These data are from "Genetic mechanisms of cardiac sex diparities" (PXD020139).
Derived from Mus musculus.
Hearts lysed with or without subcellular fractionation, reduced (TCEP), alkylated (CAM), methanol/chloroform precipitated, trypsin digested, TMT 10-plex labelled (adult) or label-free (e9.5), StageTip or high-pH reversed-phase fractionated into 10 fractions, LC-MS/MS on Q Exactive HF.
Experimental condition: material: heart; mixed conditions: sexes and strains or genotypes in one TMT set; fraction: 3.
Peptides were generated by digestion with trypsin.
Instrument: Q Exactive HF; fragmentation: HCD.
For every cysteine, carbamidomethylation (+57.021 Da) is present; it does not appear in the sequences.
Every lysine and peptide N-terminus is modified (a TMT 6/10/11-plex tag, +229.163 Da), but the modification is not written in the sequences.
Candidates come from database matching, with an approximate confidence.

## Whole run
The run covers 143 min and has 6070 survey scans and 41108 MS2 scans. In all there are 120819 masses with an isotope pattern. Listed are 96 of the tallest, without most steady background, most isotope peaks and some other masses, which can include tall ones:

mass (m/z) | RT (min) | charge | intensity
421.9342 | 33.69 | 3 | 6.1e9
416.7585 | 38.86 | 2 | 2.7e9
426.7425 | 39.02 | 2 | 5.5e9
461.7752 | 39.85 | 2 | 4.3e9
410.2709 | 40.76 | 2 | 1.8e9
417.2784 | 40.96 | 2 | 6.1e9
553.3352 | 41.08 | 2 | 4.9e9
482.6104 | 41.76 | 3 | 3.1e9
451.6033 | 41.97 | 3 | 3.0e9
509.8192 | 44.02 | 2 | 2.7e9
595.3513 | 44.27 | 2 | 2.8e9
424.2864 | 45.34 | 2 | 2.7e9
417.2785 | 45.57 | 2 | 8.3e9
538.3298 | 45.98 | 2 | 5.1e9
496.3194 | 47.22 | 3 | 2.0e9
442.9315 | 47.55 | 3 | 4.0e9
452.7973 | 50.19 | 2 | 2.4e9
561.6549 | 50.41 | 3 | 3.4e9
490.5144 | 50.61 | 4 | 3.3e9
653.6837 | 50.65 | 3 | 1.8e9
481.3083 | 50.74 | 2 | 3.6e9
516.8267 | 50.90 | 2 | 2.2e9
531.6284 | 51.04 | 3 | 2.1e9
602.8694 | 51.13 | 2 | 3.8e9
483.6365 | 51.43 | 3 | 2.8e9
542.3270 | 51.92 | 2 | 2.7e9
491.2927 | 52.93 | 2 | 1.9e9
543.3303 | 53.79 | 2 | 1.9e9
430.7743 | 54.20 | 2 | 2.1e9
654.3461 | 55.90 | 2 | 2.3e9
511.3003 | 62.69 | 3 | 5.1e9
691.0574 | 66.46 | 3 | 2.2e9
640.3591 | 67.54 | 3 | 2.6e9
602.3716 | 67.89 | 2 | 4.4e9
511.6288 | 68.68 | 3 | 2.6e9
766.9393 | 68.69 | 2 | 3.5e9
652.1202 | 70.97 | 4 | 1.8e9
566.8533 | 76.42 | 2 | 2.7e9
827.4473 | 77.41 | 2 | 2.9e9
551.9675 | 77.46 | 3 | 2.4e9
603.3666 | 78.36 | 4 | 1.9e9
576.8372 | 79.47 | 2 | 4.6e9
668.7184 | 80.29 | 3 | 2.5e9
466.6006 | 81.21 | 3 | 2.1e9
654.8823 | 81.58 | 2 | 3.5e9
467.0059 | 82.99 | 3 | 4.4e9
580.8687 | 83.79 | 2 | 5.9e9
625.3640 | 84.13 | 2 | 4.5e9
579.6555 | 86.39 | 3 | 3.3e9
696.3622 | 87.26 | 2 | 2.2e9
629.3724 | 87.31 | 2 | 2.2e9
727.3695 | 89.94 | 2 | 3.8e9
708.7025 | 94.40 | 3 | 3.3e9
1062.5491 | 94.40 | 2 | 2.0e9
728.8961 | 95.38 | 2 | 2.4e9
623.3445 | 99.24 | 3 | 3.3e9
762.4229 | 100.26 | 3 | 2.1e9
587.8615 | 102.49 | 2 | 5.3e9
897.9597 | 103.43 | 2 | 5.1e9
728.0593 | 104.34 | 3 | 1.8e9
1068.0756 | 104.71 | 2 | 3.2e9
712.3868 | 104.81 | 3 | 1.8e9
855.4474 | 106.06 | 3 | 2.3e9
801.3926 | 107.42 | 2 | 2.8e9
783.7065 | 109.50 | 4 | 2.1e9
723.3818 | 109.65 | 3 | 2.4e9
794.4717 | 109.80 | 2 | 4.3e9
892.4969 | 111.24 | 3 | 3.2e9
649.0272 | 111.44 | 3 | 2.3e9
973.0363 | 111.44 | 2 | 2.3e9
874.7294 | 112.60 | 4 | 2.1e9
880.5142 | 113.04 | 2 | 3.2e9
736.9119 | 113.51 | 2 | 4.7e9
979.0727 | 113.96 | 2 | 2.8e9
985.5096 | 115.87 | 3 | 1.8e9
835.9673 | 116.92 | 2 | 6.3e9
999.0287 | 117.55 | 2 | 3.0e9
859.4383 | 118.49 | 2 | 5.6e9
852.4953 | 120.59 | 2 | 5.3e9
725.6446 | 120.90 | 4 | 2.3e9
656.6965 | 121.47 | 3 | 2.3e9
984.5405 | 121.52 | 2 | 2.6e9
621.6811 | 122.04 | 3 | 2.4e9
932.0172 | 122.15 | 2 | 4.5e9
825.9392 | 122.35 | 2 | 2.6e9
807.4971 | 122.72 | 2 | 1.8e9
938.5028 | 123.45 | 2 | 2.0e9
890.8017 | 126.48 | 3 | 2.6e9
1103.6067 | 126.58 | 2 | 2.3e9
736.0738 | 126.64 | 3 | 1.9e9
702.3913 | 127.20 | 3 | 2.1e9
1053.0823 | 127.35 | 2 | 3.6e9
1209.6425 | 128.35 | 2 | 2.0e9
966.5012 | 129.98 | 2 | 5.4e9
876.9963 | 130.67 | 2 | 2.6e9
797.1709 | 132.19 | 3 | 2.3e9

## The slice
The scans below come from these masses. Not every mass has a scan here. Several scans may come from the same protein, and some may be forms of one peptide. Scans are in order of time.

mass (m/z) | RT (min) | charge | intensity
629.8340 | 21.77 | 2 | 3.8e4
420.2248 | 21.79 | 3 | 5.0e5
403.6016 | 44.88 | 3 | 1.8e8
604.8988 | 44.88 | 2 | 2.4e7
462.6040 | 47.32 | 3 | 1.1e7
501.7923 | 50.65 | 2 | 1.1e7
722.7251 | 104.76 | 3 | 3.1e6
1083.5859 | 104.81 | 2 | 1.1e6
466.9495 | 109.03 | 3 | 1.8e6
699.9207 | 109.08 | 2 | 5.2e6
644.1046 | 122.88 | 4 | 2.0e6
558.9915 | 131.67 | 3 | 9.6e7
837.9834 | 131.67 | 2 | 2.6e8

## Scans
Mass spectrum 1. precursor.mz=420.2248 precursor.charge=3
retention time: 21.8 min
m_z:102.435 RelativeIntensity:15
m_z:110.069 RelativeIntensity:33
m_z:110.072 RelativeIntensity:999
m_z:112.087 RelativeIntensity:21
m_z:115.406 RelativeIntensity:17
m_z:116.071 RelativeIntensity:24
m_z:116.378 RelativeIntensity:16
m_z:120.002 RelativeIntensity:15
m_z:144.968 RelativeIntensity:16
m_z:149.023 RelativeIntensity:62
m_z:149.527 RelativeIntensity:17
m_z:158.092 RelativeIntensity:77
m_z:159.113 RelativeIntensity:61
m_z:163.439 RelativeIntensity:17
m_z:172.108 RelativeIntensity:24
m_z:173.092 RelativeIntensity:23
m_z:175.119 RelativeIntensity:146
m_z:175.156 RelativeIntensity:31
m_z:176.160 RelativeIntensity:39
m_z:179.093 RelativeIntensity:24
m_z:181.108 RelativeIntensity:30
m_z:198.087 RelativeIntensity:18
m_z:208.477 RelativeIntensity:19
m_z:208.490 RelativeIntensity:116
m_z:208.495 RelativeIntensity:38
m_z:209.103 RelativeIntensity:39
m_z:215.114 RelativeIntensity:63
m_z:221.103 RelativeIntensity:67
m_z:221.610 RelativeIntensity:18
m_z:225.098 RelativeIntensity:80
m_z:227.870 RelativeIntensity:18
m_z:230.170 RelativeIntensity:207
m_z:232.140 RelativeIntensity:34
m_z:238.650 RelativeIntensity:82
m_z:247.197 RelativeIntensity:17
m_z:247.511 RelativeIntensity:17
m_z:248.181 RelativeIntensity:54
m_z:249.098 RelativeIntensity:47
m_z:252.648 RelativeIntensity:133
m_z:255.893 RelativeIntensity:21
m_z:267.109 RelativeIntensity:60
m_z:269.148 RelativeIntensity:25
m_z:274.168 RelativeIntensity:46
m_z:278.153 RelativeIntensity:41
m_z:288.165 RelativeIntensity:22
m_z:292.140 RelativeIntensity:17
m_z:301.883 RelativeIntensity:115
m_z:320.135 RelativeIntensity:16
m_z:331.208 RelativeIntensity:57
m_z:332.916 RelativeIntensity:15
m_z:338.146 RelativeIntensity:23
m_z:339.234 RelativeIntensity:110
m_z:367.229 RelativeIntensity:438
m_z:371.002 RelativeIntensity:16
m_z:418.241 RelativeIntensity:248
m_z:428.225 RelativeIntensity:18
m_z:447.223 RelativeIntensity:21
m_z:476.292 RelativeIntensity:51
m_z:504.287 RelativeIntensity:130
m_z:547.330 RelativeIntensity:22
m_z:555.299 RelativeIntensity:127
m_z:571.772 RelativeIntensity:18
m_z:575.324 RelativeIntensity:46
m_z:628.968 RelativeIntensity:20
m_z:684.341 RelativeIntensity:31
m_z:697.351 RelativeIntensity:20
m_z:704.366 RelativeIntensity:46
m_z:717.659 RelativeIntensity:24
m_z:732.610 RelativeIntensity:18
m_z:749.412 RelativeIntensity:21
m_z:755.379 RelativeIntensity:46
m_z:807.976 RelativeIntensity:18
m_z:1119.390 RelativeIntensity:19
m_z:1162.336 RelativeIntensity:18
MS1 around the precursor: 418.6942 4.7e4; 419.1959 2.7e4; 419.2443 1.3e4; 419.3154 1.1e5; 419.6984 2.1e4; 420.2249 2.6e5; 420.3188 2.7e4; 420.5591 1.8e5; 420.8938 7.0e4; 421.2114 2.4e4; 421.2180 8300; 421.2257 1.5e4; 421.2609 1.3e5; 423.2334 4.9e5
Peak assignments: 110.072 (H immonium), 112.087 (R-NH3 immonium), 158.092 (y1-NH3), 175.119 (y1), 181.108 (int(HA-CO)), 209.103 (int(HA)), 215.114 (y2-NH3), 225.098 (int(HS)), 230.170 (intact tag), 232.140 (y2), 249.098 (int(EH-H2O)), 252.648 (b2^2), 267.109 (int(EH)), 269.148 (y5-H2O^2), 278.153 (y5^2), 288.165 (b3^2), 320.135 (int(HAE-H2O)), 331.208 (y3), 338.146 (int(HAE)), 339.234 (a1), 367.229 (b1), 418.241 (y4), 476.292 (a2), 504.287 (b2), 547.330 (a3), 555.299 (y5), 575.324 (b3), 684.341 (y6), 704.366 (b4), 755.379 (y7)
Suggested sequence: HHAEHSVGR, probability 0.99
Protein: Fibronectin (Fn1, P11276)

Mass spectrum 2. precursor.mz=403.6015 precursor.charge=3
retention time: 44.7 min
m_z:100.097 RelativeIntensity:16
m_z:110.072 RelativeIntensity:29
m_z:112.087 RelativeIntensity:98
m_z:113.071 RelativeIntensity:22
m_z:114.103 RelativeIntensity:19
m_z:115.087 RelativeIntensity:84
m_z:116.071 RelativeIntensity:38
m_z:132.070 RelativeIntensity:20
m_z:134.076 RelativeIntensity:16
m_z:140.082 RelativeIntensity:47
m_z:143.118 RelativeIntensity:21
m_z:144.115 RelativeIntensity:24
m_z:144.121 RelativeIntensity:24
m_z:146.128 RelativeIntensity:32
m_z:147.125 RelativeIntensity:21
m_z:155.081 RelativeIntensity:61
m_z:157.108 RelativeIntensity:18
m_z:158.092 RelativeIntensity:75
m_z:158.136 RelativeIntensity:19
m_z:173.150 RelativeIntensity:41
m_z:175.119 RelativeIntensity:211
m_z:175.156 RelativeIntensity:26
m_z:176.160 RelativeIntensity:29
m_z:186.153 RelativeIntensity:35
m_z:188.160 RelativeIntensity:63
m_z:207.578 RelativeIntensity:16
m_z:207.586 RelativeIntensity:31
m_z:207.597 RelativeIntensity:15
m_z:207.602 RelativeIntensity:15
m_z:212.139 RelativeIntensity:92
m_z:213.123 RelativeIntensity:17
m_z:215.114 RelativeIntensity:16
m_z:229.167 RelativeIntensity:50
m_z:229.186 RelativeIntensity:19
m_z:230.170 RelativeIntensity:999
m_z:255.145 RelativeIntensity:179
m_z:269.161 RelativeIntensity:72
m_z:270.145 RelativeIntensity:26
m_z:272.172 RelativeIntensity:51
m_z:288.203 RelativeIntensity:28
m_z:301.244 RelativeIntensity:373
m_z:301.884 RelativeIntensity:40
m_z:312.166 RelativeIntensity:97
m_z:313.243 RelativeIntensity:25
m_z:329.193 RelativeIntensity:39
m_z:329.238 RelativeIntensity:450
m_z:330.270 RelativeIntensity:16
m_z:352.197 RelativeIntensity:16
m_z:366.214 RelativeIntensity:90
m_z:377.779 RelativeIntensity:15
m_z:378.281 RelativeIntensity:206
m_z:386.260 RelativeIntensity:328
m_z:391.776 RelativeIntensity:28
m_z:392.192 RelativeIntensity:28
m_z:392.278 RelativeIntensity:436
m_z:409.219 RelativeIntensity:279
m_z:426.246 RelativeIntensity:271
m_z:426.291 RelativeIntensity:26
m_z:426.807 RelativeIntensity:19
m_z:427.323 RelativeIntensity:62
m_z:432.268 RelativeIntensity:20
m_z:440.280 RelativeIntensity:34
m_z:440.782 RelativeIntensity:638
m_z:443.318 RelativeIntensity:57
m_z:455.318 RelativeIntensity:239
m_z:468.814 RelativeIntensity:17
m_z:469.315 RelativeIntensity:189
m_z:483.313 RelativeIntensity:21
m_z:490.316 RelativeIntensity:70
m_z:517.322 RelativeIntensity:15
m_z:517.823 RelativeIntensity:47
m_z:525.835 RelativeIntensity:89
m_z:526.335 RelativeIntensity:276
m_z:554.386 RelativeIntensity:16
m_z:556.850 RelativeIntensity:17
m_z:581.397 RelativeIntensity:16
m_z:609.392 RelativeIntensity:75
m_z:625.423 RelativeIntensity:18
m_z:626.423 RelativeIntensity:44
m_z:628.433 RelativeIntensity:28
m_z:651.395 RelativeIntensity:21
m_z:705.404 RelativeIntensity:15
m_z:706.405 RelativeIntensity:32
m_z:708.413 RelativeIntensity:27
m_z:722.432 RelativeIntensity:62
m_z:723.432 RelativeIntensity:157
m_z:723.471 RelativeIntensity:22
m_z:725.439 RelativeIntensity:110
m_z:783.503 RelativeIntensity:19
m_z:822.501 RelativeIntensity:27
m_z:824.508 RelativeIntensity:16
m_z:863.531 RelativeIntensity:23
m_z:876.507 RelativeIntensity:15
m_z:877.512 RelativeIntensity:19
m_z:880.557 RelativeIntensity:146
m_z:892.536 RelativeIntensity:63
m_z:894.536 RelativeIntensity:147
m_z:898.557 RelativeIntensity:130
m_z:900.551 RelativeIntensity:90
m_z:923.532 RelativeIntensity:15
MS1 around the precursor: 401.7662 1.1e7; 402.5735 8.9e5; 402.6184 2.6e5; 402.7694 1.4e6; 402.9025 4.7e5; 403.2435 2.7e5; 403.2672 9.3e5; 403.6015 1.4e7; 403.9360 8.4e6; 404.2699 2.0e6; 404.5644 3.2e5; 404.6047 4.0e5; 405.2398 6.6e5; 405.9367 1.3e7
Peak assignments: 112.087 (R-NH3 immonium), 155.081 (int(PG)), 157.108 (y1-H2O), 158.092 (y1-NH3), 175.119 (y1), 230.170 (intact tag), 255.145 (y2-NH3), 272.172 (y2), 301.244 (a1), 312.166 (y3-NH3), 329.193 (y3), 329.238 (b1), 392.278 (b3^2), 409.219 (y4-NH3), 426.246 (y4), 426.291 (b2), 427.323 (int(PK-CO)), 432.268 (y6-NH3^2), 440.782 (y6^2), 455.318 (int(PK)), 469.315 (b5^2), 609.392 (int(PKPG)), 783.503 (y5), 863.531 (y6-NH3), 880.557 (y6)
Suggested sequence: VPKPGPR, probability 0.99
Protein: NADH dehydrogenase [ubiquinone] flavoprotein 2, mitochondrial (Ndufv2, Q9D6J6)

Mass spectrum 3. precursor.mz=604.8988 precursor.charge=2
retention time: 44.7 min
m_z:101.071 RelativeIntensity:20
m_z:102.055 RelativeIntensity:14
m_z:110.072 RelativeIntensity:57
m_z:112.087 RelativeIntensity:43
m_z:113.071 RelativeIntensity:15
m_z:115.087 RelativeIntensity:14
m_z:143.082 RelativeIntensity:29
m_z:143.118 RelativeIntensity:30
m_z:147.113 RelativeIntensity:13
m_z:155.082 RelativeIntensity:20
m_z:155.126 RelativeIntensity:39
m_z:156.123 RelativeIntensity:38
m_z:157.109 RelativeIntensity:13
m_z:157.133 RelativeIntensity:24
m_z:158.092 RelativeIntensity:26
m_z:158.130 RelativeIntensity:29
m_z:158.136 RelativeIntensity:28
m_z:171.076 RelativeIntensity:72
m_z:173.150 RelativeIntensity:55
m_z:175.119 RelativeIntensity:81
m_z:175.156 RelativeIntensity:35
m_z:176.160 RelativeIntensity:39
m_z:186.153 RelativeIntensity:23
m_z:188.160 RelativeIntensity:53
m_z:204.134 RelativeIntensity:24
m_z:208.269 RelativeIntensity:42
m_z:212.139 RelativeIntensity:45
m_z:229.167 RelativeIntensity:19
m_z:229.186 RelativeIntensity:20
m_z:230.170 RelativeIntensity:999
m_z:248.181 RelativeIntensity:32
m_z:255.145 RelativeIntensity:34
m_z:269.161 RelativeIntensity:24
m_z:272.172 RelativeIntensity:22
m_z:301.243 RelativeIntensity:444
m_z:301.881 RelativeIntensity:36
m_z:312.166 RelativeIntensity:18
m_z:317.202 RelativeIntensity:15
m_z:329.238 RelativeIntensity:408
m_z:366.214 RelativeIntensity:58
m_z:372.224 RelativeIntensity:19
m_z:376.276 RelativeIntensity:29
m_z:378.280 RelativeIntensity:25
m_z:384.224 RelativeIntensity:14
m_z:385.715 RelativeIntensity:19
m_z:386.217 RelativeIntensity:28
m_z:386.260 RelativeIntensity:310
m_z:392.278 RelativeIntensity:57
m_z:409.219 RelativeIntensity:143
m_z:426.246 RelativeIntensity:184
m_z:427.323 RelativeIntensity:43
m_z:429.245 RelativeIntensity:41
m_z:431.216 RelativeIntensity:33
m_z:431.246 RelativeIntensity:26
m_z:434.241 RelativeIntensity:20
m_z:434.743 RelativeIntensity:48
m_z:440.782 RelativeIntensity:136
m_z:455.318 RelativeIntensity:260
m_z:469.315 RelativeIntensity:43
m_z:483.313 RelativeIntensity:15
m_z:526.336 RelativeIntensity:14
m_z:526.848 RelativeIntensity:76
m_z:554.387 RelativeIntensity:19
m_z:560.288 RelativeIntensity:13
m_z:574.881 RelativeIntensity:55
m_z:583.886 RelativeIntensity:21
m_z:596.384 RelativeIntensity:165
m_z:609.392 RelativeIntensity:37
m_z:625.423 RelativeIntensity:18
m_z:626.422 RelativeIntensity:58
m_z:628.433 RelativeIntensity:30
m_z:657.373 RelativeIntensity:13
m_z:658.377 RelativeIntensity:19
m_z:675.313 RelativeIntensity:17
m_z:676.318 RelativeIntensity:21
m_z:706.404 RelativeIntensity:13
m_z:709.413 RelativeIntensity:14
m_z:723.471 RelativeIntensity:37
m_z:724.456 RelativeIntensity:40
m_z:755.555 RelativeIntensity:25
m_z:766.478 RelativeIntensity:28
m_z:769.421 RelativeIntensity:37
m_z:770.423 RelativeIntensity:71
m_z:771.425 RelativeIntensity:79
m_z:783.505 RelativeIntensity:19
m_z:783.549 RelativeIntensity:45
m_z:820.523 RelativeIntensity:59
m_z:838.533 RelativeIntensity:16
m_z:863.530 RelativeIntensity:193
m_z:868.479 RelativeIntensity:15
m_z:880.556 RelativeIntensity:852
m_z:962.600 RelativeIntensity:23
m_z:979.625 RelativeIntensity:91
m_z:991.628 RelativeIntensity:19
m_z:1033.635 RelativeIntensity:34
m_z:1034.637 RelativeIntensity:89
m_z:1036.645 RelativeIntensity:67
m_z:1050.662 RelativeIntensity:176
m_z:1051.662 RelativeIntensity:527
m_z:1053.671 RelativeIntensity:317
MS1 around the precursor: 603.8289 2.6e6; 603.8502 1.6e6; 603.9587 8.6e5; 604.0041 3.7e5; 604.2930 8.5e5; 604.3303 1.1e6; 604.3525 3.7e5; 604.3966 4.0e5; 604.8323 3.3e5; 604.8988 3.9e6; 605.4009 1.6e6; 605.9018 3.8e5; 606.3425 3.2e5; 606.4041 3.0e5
The same neutral mass as scan 2, in a different charge state and at about the same time. The peaks in common include scan 2's b1, b5^2, y1, y2, y4, y5, y6 and y6^2.
Peak assignments: 112.087 (R-NH3 immonium), 157.109 (y1-H2O), 158.092 (y1-NH3), 175.119 (y1), 230.170 (intact tag), 255.145 (y2-NH3), 272.172 (y2), 301.243 (a1), 312.166 (y3-NH3), 329.238 (b1), 409.219 (y4-NH3), 426.246 (y4), 440.782 (y6^2), 469.315 (b5^2), 596.384 (prec-NH3^2), 609.392 (int(PKPG)), 755.555 (a3), 766.478 (y5-NH3), 783.505 (y5), 783.549 (b3), 863.530 (y6-NH3), 880.556 (y6)
Suggested sequence: VPKPGPR, probability 0.90
Protein: NADH dehydrogenase [ubiquinone] flavoprotein 2, mitochondrial (Ndufv2, Q9D6J6)

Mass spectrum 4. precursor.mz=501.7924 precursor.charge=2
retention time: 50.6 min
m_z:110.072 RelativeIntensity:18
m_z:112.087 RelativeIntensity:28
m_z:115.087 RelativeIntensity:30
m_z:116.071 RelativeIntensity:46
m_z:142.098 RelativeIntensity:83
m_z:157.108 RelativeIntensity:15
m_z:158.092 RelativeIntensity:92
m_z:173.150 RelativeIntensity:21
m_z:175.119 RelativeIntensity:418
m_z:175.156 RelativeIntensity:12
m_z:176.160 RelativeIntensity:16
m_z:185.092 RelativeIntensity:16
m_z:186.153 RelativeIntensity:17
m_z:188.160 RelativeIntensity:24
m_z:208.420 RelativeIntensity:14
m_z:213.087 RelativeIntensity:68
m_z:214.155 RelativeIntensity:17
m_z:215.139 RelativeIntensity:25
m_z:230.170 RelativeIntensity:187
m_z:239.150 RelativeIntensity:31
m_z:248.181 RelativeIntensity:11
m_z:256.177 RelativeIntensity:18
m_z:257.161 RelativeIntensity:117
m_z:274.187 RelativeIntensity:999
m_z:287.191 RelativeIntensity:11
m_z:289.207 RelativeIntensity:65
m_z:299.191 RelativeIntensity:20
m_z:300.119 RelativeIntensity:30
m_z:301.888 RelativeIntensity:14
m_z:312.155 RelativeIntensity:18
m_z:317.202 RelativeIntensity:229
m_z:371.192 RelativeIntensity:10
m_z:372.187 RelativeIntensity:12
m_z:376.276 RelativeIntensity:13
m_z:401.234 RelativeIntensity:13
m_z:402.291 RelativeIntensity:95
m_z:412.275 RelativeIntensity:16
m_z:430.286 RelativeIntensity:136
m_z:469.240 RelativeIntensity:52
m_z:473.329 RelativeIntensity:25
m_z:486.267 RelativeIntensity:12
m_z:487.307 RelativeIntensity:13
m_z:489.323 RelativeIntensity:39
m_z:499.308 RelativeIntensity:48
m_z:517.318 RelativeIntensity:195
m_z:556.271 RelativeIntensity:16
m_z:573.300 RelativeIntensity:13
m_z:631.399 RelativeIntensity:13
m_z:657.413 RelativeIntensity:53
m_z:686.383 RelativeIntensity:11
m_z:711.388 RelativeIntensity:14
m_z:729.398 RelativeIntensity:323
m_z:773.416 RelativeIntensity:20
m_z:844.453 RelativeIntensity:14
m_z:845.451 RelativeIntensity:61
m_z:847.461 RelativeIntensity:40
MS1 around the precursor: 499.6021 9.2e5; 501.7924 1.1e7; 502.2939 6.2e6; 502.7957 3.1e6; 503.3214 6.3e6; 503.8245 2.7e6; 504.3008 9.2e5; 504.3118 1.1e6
Peak assignments: 112.087 (R-NH3 immonium), 157.108 (y1-H2O), 158.092 (y1-NH3), 175.119 (y1), 185.092 (int(SP)), 213.087 (int(PD)), 230.170 (intact tag), 256.177 (y2-H2O), 257.161 (y2-NH3), 274.187 (y2), 289.207 (a1), 300.119 (int(SPD)), 312.155 (int(PDV)), 317.202 (b1), 372.187 (y3-NH3), 402.291 (a2), 412.275 (b2-H2O), 430.286 (b2), 469.240 (y4-NH3), 486.267 (y4), 489.323 (a3), 499.308 (b3-H2O), 517.318 (b3), 556.271 (y5-NH3), 573.300 (y5), 686.383 (y6), 711.388 (b5-H2O), 729.398 (b5)
Suggested sequence: SISPDVR, probability 0.99
Protein: Fibronectin (Fn1, P11276)

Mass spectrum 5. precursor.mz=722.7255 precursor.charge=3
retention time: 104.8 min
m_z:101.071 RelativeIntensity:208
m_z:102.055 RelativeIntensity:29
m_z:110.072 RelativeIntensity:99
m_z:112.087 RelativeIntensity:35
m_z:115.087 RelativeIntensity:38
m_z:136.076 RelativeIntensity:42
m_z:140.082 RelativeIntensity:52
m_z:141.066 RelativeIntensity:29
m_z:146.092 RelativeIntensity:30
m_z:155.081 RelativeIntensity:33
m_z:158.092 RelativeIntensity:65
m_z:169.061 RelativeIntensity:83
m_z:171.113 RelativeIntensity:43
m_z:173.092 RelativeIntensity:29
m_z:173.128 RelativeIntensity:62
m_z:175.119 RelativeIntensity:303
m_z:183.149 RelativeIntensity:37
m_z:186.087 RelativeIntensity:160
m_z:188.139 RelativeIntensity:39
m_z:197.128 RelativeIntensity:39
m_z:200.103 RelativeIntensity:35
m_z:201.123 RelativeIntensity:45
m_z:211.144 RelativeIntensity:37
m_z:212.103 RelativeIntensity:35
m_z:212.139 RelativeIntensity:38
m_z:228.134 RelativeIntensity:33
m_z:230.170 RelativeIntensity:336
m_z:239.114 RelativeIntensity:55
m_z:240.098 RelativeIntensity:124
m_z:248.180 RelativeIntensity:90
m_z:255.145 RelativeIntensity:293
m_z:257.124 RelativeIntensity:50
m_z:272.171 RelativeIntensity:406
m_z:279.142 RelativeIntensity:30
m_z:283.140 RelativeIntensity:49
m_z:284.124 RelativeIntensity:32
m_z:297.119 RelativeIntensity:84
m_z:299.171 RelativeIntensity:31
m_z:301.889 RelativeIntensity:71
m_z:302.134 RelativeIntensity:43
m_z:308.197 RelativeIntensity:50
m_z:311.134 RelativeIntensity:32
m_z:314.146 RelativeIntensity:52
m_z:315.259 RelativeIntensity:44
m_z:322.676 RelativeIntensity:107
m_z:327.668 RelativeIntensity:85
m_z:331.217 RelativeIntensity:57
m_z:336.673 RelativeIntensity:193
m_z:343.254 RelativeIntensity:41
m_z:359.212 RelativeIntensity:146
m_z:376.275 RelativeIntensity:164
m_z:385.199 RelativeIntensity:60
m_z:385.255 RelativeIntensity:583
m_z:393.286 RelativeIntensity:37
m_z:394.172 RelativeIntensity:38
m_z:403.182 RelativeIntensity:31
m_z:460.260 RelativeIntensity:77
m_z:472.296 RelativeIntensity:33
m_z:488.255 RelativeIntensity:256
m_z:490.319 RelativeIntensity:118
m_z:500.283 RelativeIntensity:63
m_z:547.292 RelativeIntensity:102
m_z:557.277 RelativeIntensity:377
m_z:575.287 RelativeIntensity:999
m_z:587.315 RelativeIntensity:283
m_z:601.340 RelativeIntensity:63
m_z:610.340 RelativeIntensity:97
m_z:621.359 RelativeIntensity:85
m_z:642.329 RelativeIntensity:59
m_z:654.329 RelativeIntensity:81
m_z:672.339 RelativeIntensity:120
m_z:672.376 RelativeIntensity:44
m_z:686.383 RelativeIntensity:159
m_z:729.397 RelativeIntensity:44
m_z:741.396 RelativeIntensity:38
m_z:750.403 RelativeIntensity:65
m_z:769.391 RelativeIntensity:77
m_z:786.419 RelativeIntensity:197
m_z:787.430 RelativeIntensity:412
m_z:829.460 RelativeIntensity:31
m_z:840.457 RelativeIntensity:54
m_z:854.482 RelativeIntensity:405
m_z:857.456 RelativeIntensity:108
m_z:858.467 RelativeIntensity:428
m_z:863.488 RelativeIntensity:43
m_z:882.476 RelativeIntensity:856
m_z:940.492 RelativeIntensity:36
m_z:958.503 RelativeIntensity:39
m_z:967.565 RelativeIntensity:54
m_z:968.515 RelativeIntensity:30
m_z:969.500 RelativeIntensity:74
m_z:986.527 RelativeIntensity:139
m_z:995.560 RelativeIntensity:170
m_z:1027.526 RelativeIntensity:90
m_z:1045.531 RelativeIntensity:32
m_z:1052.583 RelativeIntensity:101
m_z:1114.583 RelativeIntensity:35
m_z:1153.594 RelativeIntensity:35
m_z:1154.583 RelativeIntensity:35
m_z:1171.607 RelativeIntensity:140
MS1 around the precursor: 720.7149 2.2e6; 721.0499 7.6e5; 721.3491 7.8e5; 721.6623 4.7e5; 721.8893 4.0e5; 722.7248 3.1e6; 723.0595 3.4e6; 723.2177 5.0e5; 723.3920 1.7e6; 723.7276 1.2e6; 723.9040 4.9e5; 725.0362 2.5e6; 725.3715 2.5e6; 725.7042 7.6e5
Peak assignments: 101.071 (Q immonium), 102.055 (E immonium), 112.087 (R-NH3 immonium), 155.081 (int(AT-H2O)), 158.092 (y1-NH3), 171.113 (int(IG)), 173.092 (int(AT)), 173.128 (int(TV-CO)), 175.119 (y1), 183.149 (int(PL-CO)), 186.087 (int(GQ)), 200.103 (int(QA)), 201.123 (int(TV)), 211.144 (int(PL)), 230.170 (intact tag), 255.145 (y2-NH3), 257.124 (int(QQ)), 272.171 (y2), 284.124 (int(VSD-H2O)), 299.171 (int(IGQ)), 302.134 (int(VSD)), 308.197 (int(PPL)), 314.146 (int(GQQ)), 331.217 (a1), 359.212 (b1), 385.255 (y3), 403.182 (int(TVSD)), 460.260 (a2), 488.255 (b2), 500.283 (y4), 547.292 (a3), 557.277 (b3-H2O), 575.287 (b3), 587.315 (y5), 654.329 (b4-H2O), 672.339 (b4), 686.383 (y6), 741.396 (a5), 769.391 (b5), 787.430 (y7), 840.457 (y8-H2O), 854.482 (a6), 858.467 (y8), 882.476 (b6), 967.565 (a7), 968.515 (y9-H2O), 969.500 (y9-NH3), 986.527 (y9), 995.560 (b7), 1052.583 (b8), 1114.583 (y10), 1153.594 (y11-H2O), 1154.583 (y11-NH3), 1171.607 (y11)
Suggested sequence: EESPPLIGQQATVSDIPR, probability 0.99
Protein: Fibronectin (Fn1, P11276)

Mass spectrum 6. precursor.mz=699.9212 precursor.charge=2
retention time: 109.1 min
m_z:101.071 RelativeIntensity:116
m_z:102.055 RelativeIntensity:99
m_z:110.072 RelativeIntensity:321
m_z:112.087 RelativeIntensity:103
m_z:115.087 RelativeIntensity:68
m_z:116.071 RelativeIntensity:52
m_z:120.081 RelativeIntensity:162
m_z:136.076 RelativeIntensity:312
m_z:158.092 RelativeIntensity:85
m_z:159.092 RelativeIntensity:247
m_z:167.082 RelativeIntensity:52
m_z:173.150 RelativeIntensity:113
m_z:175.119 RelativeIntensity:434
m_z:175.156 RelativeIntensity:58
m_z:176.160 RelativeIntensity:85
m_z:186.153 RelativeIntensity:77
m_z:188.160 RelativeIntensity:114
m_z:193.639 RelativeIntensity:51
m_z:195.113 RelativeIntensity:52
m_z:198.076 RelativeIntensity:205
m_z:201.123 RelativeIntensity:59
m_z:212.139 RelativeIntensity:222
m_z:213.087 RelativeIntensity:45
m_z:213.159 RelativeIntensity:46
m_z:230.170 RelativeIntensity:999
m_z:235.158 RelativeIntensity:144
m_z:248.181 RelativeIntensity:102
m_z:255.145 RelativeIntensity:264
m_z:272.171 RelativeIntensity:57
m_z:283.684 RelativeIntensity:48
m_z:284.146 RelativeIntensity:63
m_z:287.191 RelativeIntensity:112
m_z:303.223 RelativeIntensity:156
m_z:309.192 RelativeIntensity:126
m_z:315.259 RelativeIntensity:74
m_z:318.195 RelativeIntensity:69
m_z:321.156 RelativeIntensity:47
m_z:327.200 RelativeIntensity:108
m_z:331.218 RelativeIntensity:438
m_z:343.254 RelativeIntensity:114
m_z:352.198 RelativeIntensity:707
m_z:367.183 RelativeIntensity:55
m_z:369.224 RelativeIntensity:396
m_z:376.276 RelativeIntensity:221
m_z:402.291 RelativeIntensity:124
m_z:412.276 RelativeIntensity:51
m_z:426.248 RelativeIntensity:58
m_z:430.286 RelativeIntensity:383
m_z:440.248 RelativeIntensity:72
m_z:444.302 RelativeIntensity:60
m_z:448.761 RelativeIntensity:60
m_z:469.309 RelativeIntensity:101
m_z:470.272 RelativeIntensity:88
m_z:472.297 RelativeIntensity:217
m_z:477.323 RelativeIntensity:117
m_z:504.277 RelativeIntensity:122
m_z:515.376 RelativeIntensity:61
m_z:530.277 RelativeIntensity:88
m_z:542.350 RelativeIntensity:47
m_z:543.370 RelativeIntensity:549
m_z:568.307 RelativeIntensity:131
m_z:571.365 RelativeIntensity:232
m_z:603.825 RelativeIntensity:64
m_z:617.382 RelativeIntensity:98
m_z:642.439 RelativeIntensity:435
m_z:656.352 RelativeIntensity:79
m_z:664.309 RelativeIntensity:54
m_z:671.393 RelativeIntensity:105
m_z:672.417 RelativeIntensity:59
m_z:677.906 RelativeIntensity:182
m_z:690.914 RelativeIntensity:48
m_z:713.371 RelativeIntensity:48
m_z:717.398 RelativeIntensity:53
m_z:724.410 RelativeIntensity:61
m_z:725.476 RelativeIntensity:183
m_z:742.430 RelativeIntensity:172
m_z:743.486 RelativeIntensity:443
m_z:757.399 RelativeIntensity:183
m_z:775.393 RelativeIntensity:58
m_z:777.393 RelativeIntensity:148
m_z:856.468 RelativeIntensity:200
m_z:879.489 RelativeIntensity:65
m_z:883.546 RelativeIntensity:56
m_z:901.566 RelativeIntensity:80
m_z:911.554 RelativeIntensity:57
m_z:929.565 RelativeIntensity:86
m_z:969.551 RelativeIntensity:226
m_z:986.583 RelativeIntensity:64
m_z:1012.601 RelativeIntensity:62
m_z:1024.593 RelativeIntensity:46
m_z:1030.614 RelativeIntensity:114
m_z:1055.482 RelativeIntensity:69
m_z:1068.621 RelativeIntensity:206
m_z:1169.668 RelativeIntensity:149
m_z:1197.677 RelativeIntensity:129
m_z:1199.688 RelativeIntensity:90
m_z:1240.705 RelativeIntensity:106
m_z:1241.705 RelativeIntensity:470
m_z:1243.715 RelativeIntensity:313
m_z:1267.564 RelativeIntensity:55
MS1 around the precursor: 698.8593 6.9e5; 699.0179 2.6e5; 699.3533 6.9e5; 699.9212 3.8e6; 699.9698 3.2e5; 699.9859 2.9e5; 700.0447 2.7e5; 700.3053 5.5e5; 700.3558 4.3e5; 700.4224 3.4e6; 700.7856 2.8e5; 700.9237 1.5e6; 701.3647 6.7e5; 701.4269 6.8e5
Peak assignments: 112.087 (R-NH3 immonium), 158.092 (y1-NH3), 159.092 (W immonium), 175.119 (y1), 195.113 (int(PP)), 201.123 (int(VT)), 213.159 (int(VL)), 230.170 (intact tag), 255.145 (y2-NH3), 272.171 (y2), 303.223 (a1), 331.218 (b1), 352.198 (y3-NH3), 369.224 (y3), 402.291 (a2), 412.276 (b2-H2O), 430.286 (b2), 470.272 (y4), 515.376 (a3), 543.370 (b3), 642.439 (b4), 656.352 (y5), 690.914 (prec-H2O^2), 725.476 (b5-H2O), 743.486 (b5), 757.399 (y6), 856.468 (y7), 901.566 (a6), 911.554 (b6-H2O), 929.565 (b6), 969.551 (y8), 1012.601 (b7-H2O), 1030.614 (b7), 1068.621 (y9)
Suggested sequence: TVLVTWTPPR, probability 0.99
Protein: Fibronectin (Fn1, P11276)

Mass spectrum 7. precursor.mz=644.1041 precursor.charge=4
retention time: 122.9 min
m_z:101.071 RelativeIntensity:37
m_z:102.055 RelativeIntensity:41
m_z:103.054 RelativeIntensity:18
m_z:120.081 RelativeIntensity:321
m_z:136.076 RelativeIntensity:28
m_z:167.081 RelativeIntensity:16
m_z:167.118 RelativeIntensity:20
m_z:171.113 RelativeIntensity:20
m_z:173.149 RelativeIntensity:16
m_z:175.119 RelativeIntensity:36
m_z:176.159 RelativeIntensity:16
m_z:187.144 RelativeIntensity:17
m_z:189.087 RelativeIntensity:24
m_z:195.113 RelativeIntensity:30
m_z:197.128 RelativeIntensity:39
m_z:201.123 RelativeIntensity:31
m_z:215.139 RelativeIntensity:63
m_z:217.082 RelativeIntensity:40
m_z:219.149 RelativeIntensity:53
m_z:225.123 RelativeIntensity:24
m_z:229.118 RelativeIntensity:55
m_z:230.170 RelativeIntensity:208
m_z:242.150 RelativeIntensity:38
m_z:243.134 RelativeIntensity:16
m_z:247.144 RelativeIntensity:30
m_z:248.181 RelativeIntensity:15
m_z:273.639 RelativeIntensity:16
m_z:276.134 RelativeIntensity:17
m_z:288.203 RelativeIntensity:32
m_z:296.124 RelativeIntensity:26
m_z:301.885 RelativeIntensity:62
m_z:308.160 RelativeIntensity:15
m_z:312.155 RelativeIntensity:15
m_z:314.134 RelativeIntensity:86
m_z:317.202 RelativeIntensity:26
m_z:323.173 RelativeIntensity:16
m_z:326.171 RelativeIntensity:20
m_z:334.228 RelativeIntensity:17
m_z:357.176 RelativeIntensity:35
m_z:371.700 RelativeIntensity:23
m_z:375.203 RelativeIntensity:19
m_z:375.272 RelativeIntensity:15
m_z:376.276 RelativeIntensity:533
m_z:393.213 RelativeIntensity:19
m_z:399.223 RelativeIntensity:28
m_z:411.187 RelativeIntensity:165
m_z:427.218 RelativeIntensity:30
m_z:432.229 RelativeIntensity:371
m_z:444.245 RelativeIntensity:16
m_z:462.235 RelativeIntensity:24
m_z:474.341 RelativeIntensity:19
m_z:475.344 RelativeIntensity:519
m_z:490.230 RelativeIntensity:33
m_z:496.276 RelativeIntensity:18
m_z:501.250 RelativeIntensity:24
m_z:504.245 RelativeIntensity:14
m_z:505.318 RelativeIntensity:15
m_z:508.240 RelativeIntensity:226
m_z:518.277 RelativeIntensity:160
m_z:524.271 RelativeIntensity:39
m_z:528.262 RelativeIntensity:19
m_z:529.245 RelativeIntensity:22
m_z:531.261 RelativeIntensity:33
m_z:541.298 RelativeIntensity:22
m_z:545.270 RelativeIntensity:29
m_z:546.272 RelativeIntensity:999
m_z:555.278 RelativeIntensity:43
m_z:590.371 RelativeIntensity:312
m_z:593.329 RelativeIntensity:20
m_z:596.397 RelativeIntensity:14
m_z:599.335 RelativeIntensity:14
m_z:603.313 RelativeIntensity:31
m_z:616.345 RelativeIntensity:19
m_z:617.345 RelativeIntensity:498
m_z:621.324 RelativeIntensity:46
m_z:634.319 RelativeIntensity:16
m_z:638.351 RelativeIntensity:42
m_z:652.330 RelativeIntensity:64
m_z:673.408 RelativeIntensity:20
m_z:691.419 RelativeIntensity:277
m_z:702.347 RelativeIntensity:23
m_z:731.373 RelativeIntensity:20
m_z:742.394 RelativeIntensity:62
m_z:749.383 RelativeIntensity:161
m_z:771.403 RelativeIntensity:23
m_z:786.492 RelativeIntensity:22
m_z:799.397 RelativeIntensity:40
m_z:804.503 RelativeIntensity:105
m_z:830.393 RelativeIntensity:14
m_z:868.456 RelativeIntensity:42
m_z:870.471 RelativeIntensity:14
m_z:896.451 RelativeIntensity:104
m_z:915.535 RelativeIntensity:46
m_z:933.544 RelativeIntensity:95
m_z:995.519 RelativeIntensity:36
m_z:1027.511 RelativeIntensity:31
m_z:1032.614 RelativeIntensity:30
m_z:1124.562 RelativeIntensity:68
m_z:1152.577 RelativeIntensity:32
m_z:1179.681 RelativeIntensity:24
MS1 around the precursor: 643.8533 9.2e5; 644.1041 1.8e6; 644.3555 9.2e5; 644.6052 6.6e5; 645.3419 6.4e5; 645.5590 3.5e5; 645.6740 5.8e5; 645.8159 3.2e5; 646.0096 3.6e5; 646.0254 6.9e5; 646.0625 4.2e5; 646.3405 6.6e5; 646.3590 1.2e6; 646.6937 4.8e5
Peak assignments: 101.071 (Q immonium), 102.055 (E immonium), 120.081 (F immonium), 167.118 (int(PP-CO)), 187.144 (int(LT-CO)), 189.087 (int(TD-CO)), 195.113 (int(PP)), 197.128 (int(VP)), 201.123 (int(DL-CO)), 215.139 (int(LT)), 217.082 (int(TD)), 219.149 (int(FV-CO)), 225.123 (int(EL-H2O)), 229.118 (int(DL)), 230.170 (intact tag), 242.150 (int(LQ)), 243.134 (int(EL)), 247.144 (int(FV)), 276.134 (int(QF)), 296.124 (int(PTD-H2O)), 314.134 (int(PTD)), 317.202 (b1), 357.176 (int(DLQ)), 375.203 (int(QFV)), 376.276 (y1), 393.213 (int(PPPT)), 411.187 (int(PPTD)), 427.218 (int(PTDL)), 432.229 (b2), 475.344 (y2), 504.245 (int(DLQF)), 508.240 (int(PPPTD)), 518.277 (a3), 524.271 (int(PPTDL)), 528.262 (b3-H2O), 529.245 (b3-NH3), 546.272 (b3), 555.278 (int(PTDLQ)), 590.371 (y3), 621.324 (int(PPPTDL)), 652.330 (int(PPTDLQ)), 673.408 (y4-H2O), 691.419 (y4), 702.347 (int(PTDLQF)), 742.394 (b5), 786.492 (y5-H2O), 804.503 (y5), 915.535 (y6-H2O), 933.544 (y6), 1032.614 (y7), 1152.577 (b9), 1179.681 (y8)
Suggested sequence: SDNVPPPTDLQFVELTDVK picked at isotope +1, probability 0.99
Protein: Fibronectin (Fn1, P11276)

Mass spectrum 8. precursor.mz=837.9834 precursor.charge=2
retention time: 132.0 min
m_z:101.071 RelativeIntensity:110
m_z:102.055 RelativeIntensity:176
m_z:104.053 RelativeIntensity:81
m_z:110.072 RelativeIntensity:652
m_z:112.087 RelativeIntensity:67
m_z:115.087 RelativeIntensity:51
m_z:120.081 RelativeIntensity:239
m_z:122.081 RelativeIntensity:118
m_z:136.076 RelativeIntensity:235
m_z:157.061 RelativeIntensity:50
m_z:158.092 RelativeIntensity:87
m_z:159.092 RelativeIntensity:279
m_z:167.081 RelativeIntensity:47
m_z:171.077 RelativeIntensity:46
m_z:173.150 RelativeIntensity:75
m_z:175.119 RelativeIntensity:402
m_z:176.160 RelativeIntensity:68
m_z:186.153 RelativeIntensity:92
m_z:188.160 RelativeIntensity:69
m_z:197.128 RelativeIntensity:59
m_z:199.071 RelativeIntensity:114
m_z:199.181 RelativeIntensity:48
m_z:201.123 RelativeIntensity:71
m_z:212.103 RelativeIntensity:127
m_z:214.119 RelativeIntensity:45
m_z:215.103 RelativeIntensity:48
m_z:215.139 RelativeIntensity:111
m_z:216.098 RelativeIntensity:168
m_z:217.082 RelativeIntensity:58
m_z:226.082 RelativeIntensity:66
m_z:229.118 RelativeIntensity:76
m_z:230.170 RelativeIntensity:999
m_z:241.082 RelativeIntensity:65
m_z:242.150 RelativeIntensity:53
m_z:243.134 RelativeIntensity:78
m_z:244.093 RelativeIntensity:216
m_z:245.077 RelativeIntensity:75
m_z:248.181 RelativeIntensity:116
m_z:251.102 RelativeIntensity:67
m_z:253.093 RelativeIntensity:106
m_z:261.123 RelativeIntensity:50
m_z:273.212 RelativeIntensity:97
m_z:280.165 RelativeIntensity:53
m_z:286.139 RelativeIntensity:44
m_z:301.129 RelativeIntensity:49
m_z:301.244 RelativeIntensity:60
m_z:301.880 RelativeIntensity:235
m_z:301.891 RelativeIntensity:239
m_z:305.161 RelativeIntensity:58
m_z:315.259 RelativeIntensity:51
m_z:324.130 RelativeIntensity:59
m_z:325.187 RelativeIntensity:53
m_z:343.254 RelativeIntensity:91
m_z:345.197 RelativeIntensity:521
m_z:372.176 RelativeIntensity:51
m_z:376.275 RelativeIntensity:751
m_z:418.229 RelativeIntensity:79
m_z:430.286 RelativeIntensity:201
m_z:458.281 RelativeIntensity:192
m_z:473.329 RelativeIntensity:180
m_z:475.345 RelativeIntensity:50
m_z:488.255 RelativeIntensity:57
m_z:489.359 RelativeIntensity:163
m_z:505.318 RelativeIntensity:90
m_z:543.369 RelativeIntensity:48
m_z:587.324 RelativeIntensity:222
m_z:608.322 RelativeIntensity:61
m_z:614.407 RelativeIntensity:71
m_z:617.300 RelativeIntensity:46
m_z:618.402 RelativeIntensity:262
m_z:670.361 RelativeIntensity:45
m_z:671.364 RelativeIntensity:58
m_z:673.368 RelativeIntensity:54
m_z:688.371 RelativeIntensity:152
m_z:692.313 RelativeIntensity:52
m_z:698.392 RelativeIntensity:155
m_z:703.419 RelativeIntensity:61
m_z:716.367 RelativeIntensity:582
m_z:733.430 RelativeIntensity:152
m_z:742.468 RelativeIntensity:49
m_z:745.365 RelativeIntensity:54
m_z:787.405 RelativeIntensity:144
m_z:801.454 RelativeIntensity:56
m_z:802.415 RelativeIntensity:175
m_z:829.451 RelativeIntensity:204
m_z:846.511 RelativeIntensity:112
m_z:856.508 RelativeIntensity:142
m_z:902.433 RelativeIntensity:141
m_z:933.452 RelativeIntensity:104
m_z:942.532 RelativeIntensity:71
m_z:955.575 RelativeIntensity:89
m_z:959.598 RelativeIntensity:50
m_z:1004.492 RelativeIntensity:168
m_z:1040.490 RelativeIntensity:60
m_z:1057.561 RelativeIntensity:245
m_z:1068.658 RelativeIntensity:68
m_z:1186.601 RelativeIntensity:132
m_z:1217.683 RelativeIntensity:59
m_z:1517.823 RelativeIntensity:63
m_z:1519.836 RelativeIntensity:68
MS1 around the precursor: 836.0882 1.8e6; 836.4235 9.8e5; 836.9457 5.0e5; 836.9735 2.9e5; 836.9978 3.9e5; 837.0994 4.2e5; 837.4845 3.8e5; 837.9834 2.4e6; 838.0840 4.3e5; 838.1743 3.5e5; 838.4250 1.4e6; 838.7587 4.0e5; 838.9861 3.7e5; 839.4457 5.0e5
Peak assignments: 102.055 (E immonium), 230.170 (intact tag), 345.197 (b1), 372.176 (int(IEE)), 376.275 (y1), 430.286 (a2), 458.281 (b2), 489.359 (y2), 587.324 (b3), 618.402 (y3), 688.371 (a4), 716.367 (b4), 733.430 (y4), 801.454 (a5), 829.451 (b5), 846.511 (y5), 942.532 (b6), 959.598 (y6), 1057.561 (b7), 1186.601 (b8), 1217.683 (y8)
Suggested sequence: DIEEIIDELK, probability 0.99
Protein: NADH dehydrogenase [ubiquinone] flavoprotein 2, mitochondrial (Ndufv2, Q9D6J6)

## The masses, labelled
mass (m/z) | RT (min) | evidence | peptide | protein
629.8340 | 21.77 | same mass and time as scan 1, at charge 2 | HHAEHSVGR | Fn1
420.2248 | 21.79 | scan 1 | HHAEHSVGR | Fn1
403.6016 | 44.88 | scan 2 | VPKPGPR | Ndufv2
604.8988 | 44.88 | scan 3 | VPKPGPR | Ndufv2
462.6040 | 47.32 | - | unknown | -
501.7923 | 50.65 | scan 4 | SISPDVR | Fn1
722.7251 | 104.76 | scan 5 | EESPPLIGQQATVSDIPR | Fn1
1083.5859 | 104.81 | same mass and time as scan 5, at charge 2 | EESPPLIGQQATVSDIPR | Fn1
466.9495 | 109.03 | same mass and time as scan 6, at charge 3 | TVLVTWTPPR | Fn1
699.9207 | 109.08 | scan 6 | TVLVTWTPPR | Fn1
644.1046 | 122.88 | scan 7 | SDNVPPPTDLQFVELTDVK picked at isotope +1 | Fn1
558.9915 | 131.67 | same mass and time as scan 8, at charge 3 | DIEEIIDELK | Ndufv2
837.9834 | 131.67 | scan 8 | DIEEIIDELK | Ndufv2

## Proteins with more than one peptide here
- Scans 1, 4, 5, 6 and 7: 5 peptides of Fibronectin (Fn1, P11276). These scans cover residues 903-921, 1011-1020, 1482-1490, 1525-1542 and 1950-1956 of its 2477 residues.
- Scans 2, 3 and 8: 2 peptides of NADH dehydrogenase [ubiquinone] flavoprotein 2, mitochondrial (Ndufv2, Q9D6J6). These scans cover residues 199-208 and 212-218 of its 248 residues.